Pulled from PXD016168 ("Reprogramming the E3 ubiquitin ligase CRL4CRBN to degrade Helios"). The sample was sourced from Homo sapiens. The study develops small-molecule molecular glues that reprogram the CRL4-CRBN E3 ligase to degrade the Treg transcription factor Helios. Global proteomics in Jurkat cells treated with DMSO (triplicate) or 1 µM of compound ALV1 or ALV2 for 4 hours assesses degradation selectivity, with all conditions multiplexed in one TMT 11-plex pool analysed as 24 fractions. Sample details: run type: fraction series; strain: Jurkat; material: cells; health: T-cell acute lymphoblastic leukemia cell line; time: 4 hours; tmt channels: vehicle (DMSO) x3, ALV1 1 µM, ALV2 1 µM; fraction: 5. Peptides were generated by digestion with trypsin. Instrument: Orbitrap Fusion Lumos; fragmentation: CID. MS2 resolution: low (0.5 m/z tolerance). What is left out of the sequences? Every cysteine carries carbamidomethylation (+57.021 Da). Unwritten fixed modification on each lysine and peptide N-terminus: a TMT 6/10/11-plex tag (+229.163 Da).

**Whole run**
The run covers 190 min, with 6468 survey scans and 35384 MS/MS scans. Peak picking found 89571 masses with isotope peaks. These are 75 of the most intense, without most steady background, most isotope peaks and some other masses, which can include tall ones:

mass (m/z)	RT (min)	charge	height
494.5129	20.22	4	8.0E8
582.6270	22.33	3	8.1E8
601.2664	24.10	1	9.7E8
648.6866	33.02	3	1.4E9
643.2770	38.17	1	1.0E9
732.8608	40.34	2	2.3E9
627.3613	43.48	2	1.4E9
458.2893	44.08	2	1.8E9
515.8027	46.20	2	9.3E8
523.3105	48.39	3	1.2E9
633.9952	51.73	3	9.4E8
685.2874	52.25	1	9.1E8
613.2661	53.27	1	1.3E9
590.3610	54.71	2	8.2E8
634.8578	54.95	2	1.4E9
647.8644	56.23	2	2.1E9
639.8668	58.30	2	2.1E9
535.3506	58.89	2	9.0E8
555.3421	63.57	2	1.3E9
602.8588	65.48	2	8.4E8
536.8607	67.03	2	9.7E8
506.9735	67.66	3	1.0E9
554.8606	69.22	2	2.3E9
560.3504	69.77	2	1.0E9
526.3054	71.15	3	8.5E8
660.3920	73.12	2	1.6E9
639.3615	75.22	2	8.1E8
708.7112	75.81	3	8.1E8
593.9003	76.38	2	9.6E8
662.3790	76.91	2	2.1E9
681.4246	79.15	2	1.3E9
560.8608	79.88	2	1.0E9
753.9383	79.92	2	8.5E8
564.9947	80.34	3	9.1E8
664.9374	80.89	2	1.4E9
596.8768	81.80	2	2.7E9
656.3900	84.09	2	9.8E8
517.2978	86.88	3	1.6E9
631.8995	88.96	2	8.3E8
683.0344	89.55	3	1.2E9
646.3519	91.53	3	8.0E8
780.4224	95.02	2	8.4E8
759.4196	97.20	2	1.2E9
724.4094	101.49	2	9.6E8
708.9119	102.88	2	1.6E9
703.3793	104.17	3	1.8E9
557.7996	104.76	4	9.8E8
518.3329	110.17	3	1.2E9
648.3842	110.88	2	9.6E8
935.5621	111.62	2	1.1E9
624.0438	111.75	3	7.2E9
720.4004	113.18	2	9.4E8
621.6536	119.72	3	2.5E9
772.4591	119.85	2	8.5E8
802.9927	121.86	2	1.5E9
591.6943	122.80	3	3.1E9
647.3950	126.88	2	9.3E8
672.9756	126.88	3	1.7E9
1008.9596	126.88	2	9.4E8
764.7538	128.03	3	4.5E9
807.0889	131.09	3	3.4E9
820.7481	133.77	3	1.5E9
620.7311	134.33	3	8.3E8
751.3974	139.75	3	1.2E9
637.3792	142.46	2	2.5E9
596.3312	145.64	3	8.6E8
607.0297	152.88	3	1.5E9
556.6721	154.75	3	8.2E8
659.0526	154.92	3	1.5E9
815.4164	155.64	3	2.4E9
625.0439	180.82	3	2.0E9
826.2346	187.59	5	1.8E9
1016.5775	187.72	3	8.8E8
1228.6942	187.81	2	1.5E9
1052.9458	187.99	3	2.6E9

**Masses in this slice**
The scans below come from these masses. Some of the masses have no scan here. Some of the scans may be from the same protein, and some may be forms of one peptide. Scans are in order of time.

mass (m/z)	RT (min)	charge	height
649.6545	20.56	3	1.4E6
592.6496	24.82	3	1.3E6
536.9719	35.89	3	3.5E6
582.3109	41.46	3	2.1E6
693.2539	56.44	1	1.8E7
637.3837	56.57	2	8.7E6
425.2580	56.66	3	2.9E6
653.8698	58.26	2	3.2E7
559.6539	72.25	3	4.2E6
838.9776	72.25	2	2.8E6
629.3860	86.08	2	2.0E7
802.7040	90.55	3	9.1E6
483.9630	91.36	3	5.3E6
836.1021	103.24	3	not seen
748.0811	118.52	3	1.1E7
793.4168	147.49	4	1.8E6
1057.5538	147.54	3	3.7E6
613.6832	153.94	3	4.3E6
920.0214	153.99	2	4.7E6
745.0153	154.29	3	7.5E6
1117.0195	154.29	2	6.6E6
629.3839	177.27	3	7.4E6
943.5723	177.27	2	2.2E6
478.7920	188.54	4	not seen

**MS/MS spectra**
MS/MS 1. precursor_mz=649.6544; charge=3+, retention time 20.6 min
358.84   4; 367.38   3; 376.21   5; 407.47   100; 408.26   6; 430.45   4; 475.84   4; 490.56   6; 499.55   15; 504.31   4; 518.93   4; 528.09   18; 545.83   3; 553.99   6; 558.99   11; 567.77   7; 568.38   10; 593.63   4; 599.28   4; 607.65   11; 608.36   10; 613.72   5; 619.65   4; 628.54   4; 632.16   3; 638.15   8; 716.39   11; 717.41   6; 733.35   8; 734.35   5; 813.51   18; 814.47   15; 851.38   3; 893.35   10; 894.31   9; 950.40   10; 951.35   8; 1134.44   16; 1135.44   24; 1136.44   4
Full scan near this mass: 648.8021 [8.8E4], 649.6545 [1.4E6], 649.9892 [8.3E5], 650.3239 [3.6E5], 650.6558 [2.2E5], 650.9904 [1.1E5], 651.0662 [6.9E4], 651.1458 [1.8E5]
Fragment annotation: 376.21 y1 +K | 504.31 y2 +Q | 716.39 y4 +PD | 358.84 y4++ | 813.51 y5 +P | 407.47 y5++ | 499.55 y7++ +PS | 528.09 y8++ +G | 733.35 b5 | 893.35 b6 +C | 950.40 b7 +G | 475.84 b7++ | 1134.44 b9 +PS | 567.77 b9++ | 558.99 b9-H2O++ | 607.65 y9++ or b10-H2O++ | 717.41 y4 M+1 | 734.35 b5 M+1
Peptide: SCQGACGPSPPDQK (0.99)

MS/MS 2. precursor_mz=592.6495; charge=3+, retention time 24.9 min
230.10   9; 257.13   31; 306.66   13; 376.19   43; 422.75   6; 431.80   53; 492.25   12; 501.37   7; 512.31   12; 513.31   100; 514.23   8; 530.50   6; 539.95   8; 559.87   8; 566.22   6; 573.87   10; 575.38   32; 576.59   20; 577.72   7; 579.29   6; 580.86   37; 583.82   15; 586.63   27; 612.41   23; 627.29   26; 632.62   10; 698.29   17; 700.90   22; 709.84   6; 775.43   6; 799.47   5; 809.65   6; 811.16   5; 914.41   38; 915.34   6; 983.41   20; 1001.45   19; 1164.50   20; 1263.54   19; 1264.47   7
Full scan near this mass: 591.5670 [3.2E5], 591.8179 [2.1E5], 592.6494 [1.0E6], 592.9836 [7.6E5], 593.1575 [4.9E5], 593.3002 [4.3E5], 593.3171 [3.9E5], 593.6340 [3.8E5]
Fragment annotation: 376.19 y1 +K | 513.31 y2 +H | 257.13 y2++ | 612.41 y3 +V | 306.66 y3++ | 775.43 y4 +Y | 431.80 y5++ +S | 539.95 y7++ +TD | 575.38 y8++ +A | 512.31 b3 +GPQ | 627.29 b4 +N[Deamidated] | 698.29 b5 +A | 799.47 b6 +T | 914.41 b7 +D | 1001.45 b8 +S | 501.37 b8++ | 1164.50 b9 +Y | 1263.54 b10 +V | 700.90 b11++ +H | 566.22 y8-H2O++ | 983.41 b8-H2O | 492.25 b8-H2O++ | 573.87 b9-H2O++ | 632.62 b10++ or y9++ | 586.63 parent-H2O+++ | 514.23 y2 M+1 | 915.34 b7 M+1
Peptide: GPQN[Deamidated]ATDSYVHK (0.99)

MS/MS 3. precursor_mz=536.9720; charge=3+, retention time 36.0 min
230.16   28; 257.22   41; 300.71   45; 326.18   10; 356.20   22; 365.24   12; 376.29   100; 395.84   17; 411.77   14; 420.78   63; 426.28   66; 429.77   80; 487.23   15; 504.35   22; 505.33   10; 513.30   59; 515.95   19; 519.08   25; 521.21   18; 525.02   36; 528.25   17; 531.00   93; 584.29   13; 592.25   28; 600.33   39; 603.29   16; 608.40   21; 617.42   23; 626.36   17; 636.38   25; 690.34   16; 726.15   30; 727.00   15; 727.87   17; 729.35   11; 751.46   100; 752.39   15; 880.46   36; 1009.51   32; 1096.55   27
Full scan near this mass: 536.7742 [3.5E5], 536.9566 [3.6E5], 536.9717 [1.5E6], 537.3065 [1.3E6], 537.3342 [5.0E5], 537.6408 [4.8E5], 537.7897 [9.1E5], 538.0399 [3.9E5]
Fragment annotation: 376.29 y1 +K | 513.30 y2 +H | 257.22 y2++ | 600.33 y3 +S | 300.71 y3++ | 729.35 y4 +E | 365.24 y4++ | 429.77 y5++ +E | 487.23 y6++ +D | 592.25 y8++ +PL | 426.28 b2 +PV | 636.38 b4 +PL | 751.46 b5 +D | 880.46 b6 +E | 1009.51 b7 +E | 1096.55 b8 +S | 617.42 b9++ +H | 608.40 a4 or b9-H2O++ | 531.00 parent-H2O+++ | 752.39 b5 M+1
Peptide: PVPLDEESHK (0.99)

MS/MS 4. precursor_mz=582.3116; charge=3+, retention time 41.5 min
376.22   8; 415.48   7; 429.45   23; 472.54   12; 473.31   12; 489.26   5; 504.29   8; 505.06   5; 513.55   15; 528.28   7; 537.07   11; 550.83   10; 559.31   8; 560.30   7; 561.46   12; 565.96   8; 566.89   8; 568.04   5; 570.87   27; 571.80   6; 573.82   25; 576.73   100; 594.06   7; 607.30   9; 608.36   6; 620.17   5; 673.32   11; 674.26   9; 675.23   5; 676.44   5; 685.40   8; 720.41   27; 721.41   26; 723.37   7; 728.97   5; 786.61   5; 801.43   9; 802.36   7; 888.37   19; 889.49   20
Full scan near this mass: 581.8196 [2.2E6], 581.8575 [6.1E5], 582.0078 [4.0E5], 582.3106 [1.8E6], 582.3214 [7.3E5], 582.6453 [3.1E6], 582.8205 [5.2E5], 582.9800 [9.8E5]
Fragment annotation: 559.31 y5 | 673.32 y6 +N | 801.43 y7 +Q | 888.37 y8 +S | 513.55 y9++ +H | 607.30 b3 +TEF | 720.41 b4 +L | 537.07 b7++ +HSQ | 504.29 y9-H2O++ | 429.45 b5++ or y11+++ | 472.54 y12+++ or b6++ | 576.73 parent-H2O+++
Peptide: TEFLHSQNSLSPR (0.99)

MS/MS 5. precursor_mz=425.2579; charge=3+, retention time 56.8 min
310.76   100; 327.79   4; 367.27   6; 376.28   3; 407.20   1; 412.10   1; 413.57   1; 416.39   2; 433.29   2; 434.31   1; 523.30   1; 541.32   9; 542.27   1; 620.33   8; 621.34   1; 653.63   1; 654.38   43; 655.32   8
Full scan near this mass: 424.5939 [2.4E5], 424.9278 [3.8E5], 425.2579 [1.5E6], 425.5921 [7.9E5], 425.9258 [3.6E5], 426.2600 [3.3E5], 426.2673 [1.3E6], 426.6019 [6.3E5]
Fragment annotation: 376.28 y1 +K | 620.33 y3 +PM[Oxidation] | 310.76 y3++ | 541.32 b3 +DPV | 654.38 b4 +L | 327.79 b4++ | 542.27 b3 M+1 | 621.34 y3 M+1 | 655.32 b4 M+1
Peptide: DPVLPM[Oxidation]K (0.99)

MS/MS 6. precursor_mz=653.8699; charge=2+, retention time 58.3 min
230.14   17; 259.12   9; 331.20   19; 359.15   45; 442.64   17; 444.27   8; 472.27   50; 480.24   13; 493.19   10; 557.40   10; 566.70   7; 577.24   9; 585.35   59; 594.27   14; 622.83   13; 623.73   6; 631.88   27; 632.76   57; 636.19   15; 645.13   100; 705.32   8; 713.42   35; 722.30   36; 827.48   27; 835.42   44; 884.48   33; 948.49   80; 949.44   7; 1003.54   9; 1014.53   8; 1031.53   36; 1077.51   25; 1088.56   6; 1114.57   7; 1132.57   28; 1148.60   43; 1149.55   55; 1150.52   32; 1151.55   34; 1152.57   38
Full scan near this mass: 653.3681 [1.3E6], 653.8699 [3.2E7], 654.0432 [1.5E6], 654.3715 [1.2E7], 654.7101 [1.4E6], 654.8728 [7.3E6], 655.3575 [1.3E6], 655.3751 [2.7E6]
Fragment annotation: 480.24 y4 | 594.27 y5 +N | 722.30 y6 +Q | 835.42 y7 +I | 948.49 y8 +L | 359.15 b1 +E | 472.27 b2 +L | 585.35 b3 +I | 713.42 b4 +Q | 827.48 b5 +N | 884.48 b6 +G | 1031.53 b7 +F | 1132.57 b8 +T | 259.12 y2-NH3 | 577.24 y5-NH3 | 705.32 y6-NH3 | 1014.53 b7-NH3 | 1114.57 b8-H2O | 331.20 a1 | 444.27 a2 | 557.40 a3 | 1003.54 a7 | 645.13 parent-H2O++ | 949.44 y8 M+1
Peptide: ELIQNGFTR (0.99)

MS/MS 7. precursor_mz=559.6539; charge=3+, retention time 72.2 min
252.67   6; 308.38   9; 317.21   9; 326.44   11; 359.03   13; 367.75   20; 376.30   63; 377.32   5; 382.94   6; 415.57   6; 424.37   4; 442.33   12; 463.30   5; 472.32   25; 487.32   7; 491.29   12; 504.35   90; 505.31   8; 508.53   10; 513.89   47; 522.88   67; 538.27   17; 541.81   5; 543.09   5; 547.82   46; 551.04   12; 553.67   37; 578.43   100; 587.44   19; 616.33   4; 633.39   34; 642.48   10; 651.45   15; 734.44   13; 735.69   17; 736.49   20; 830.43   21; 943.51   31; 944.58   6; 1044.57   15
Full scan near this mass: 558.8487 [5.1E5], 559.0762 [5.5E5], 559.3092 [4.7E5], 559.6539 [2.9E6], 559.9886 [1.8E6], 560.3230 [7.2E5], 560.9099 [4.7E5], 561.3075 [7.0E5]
Fragment annotation: 376.30 y1 +K | 504.35 y2 +Q | 252.67 y2++ | 633.39 y3 +E | 317.21 y3++ | 734.44 y4 +T | 367.75 y4++ | 442.33 b2 +LV | 830.43 b6 | 943.51 b7 +L | 472.32 b7++ | 1044.57 b8 +T | 522.88 b8++ | 587.44 b9++ +E | 651.45 b10++ +Q | 487.32 y2-NH3 | 616.33 y3-NH3 | 463.30 b7-H2O++ | 513.89 b8-H2O++ | 578.43 b9-H2O++ | 642.48 b10-H2O++ | 553.67 parent-H2O+++ | 377.32 y1 M+1 | 505.31 y2 M+1
Peptide: LVSEGDLTEQK (0.99)

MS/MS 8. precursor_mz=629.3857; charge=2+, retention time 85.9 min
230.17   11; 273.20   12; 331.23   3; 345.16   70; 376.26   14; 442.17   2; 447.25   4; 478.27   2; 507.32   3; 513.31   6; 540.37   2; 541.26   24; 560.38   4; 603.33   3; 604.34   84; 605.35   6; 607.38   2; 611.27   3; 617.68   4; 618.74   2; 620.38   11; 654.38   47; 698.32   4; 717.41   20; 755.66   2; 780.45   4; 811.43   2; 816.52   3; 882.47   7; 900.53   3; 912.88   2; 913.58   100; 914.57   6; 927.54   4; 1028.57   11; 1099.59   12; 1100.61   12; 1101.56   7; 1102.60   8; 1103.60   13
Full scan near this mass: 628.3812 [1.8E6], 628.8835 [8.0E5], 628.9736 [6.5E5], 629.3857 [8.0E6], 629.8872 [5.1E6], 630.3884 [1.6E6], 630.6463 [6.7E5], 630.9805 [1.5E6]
Relative to scan 5, the neutral mass is about 16.00 Da lighter. Recurring here: scan 5's b3, b4 and y1. Shifted by that mass: that scan's y3 to 604.34.
Fragment annotation: 376.26 y1 +K | 507.32 y2 +M | 604.34 y3 +P | 717.41 y4 +L | 816.52 y5 +V | 913.58 y6 +P | 345.16 b1 +D | 442.17 b2 +P | 541.26 b3 +V | 654.38 b4 +L | 882.47 b6 +PM | 513.31 a3 | 620.38 parent-H2O++ | 605.35 y3 M+1 | 914.57 y6 M+1
Peptide: DPVLPMK (0.99)

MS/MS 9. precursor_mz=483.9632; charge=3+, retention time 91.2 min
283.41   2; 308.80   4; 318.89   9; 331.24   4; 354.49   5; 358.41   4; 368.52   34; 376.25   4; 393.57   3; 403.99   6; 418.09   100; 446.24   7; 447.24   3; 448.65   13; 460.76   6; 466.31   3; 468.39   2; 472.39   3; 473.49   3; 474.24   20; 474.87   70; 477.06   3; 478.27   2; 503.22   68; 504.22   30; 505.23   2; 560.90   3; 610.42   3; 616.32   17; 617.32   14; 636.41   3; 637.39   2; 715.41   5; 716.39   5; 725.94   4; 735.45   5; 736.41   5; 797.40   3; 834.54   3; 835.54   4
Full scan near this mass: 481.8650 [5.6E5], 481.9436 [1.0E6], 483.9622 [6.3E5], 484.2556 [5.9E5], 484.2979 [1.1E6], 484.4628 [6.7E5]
Fragment annotation: 331.24 y3 +VGR | 446.24 y4 +D | 503.22 y5 +G | 616.32 y6 +L | 308.80 y6++ | 715.41 y7 +V | 466.31 b2 +HV | 636.41 b4 +VA | 318.89 b4++ | 735.45 b5 +V | 368.52 b5++ | 834.54 b6 +V | 418.09 b6++ | 474.24 b7++ +L | 504.22 y5 M+1
Peptide: HVVAVVLGDVGR (0.99)

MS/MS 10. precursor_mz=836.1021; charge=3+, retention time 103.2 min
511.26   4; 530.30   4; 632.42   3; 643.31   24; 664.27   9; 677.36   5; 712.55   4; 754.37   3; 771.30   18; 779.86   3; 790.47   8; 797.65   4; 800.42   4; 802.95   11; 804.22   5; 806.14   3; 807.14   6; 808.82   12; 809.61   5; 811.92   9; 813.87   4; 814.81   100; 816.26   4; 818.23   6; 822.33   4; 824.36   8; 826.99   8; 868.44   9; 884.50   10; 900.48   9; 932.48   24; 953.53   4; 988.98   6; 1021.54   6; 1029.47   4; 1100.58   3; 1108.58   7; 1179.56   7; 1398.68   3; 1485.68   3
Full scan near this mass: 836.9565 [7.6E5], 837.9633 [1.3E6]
Fragment annotation: 643.31 y6 | 771.30 y7 +Q | 884.50 y8 +I | 1021.54 y9 +H | 511.26 y9++ | 1108.58 y10 +S | 1179.56 y11 +A | 677.36 b5 | 790.47 b6 +I | 953.53 b7 +Y | 1100.58 b8 +M[Oxidation] | 664.27 b10++ +NL | 1398.68 b11 +A | 1485.68 b12 +S | 811.92 b13++ +H | 868.44 b14++ +I | 932.48 b15++ +Q | 754.37 y7-NH3 | 802.95 b13-H2O++
Peptide: TTSSAIYM[Oxidation]NLASHIQPGTVNR (0.99)

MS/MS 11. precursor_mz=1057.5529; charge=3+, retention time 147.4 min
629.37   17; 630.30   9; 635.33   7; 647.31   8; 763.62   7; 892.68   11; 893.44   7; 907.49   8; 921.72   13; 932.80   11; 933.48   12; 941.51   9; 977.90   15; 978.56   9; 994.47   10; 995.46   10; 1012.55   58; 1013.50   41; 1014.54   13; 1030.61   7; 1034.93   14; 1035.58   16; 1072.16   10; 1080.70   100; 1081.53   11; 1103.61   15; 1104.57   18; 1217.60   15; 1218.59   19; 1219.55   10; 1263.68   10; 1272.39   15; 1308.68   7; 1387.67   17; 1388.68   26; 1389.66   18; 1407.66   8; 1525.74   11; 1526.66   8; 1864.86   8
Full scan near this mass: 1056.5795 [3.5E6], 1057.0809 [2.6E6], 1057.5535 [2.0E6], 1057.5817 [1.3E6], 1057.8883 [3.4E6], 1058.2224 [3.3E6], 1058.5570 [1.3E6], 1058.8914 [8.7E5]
Fragment annotation: 647.31 y6 | 907.49 y8 +FL | 1103.61 y10 +PV | 1217.60 y11 +N | 1387.67 y13 +GI | 932.80 y17++ | 629.37 b4 | 941.51 b7 +PNT | 1012.55 b8 +A | 892.68 b15++ | 977.90 b17++ +GI | 1034.93 b18++ +N | 994.47 b8-H2O | 1013.50 b8 M+1
Peptide: DLGNPNTAPPTPELHGINPVFLSSNPSR (0.90)

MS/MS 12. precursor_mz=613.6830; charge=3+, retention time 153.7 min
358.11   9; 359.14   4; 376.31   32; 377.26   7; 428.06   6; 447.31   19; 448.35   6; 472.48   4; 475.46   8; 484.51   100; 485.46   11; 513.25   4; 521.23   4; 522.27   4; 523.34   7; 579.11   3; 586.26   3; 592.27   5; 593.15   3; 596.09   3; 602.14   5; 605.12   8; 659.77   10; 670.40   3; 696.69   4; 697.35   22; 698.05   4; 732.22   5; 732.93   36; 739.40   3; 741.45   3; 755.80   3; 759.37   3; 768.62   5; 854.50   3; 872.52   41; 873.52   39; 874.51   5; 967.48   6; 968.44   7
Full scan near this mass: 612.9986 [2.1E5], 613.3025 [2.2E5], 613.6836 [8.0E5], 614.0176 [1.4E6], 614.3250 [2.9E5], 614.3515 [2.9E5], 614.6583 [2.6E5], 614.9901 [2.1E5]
Fragment annotation: 376.31 y1 +K | 447.31 y2 +A | 739.40 y4 +EY | 967.48 y6 +PM | 484.51 y6++ | 759.37 b5 | 872.52 b6 +I | 697.35 b10++ | 358.11 y1-H2O | 741.45 b5-H2O | 377.26 y1 M+1 | 448.35 y2 M+1
Peptide: ILESSIPMEYAK (0.90)

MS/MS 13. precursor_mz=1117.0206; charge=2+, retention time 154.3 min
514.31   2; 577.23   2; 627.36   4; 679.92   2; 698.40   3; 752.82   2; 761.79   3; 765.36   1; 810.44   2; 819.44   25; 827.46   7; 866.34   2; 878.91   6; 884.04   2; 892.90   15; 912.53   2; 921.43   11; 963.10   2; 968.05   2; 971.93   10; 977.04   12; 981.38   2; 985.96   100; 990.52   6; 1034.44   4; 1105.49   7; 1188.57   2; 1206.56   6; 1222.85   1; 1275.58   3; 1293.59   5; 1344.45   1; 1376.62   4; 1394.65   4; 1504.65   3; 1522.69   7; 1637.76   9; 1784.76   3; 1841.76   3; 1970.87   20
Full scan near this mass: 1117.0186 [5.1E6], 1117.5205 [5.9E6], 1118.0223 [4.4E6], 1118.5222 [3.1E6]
Fragment annotation: 514.31 b2 +HF | 627.36 b3 +I | 698.40 b4 +A | 827.46 b5 +E | 990.52 b6 +Y | 1105.49 b7 +D | 1206.56 b8 +T | 1293.59 b9 +S | 1394.65 b10 +T | 1522.69 b11 +Q | 761.79 b11++ | 1637.76 b12 +D | 819.44 b12++ | 1784.76 b13 +F | 892.90 b13++ | 1841.76 b14 +G | 921.43 b14++ | 1970.87 b15 +E | 985.96 b15++ | 1034.44 b16++ +P | 1188.57 b8-H2O | 1275.58 b9-H2O | 1376.62 b10-H2O | 1504.65 b11-H2O | 977.04 b15-H2O++
Peptide: HFIAEYDTSTQDFGEPF (0.99)

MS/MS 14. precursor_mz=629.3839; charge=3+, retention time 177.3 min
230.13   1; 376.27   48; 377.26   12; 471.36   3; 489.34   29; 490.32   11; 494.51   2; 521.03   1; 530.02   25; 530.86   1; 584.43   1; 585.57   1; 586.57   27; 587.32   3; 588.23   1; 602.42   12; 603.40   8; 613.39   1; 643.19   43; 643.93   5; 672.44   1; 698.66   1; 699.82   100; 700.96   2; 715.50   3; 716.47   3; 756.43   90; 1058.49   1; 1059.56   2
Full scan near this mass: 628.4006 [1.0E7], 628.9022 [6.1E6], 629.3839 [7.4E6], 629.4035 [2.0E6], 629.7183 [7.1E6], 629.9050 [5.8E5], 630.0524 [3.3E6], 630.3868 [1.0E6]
Fragment annotation: 376.27 y1 +K | 489.34 y2 +L | 602.42 y3 +L | 715.50 y4 +L | 494.51 b7++ | 1058.49 b8 +A | 530.02 b8++ | 586.57 b9++ +L | 643.19 b10++ +L | 699.82 b11++ +L | 756.43 b12++ +L | 471.36 y2-H2O | 377.26 y1 M+1 | 490.32 y2 M+1
Peptide: SQEIDGQALLLLK (0.90)

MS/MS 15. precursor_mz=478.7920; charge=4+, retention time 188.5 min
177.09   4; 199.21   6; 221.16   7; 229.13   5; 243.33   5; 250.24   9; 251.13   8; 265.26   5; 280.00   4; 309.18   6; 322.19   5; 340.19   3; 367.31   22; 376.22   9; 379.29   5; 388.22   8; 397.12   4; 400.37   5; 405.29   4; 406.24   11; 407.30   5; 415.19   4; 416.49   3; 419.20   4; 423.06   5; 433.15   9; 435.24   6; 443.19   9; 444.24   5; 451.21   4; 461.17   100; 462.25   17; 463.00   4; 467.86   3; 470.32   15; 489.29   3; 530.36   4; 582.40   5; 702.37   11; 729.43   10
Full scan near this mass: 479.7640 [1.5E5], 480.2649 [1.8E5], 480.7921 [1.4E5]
Fragment annotation: nothing assigned
Peptide: unassigned

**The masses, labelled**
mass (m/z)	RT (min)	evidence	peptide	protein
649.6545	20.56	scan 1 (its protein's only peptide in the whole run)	SCQGACGPSPPDQK	RCC1 (rests on one peptide)
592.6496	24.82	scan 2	GPQN[Deamidated]ATDSYVHK	PLRG1
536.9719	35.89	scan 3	PVPLDEESHK	PLRG1
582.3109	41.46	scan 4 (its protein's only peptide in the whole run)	TEFLHSQNSLSPR	SIPA1 (rests on one peptide)
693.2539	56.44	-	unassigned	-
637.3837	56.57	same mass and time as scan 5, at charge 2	DPVLPM[Oxidation]K	PDS5A
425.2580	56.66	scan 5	DPVLPM[Oxidation]K	PDS5A
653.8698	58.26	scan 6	ELIQNGFTR	CACUL1
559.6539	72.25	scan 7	LVSEGDLTEQK	PDS5A
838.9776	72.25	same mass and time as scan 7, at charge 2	LVSEGDLTEQK	PDS5A
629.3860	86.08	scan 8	DPVLPMK	PDS5A
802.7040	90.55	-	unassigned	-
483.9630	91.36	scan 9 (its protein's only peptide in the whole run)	HVVAVVLGDVGR	ALG1 (rests on one peptide)
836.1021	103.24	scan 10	TTSSAIYM[Oxidation]NLASHIQPGTVNR	GATAD2B
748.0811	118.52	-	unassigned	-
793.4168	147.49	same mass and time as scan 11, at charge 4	DLGNPNTAPPTPELHGINPVFLSSNPSR	PHC1
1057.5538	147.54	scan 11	DLGNPNTAPPTPELHGINPVFLSSNPSR	PHC1
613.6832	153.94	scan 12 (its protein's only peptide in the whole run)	ILESSIPMEYAK	TDRD3 (rests on one peptide)
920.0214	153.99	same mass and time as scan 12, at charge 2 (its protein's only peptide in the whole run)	ILESSIPMEYAK	TDRD3 (rests on one peptide)
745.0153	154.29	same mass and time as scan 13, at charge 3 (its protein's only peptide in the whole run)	HFIAEYDTSTQDFGEPF	PPHLN1 (rests on one peptide)
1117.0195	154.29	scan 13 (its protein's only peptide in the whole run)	HFIAEYDTSTQDFGEPF	PPHLN1 (rests on one peptide)
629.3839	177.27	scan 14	SQEIDGQALLLLK	PHC1
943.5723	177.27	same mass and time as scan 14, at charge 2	SQEIDGQALLLLK	PHC1
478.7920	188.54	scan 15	unassigned	-

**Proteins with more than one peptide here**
- Scans 2 and 3: 2 peptides of Pleiotropic regulator 1 (PLRG1, O43660). These scans cover residues 32-41 and 69-80 of its 514 residues.
- Scans 5, 7 and 8: 2 peptides of Sister chromatid cohesion protein PDS5 homolog A (PDS5A, Q29RF7). These scans cover residues 868-878 and 1100-1106 of its 1337 residues.
- Scans 11 and 14: 2 peptides of Polyhomeotic-like protein 1 (PHC1, P78364). These scans cover residues 912-939 and 964-976 of its 1004 residues.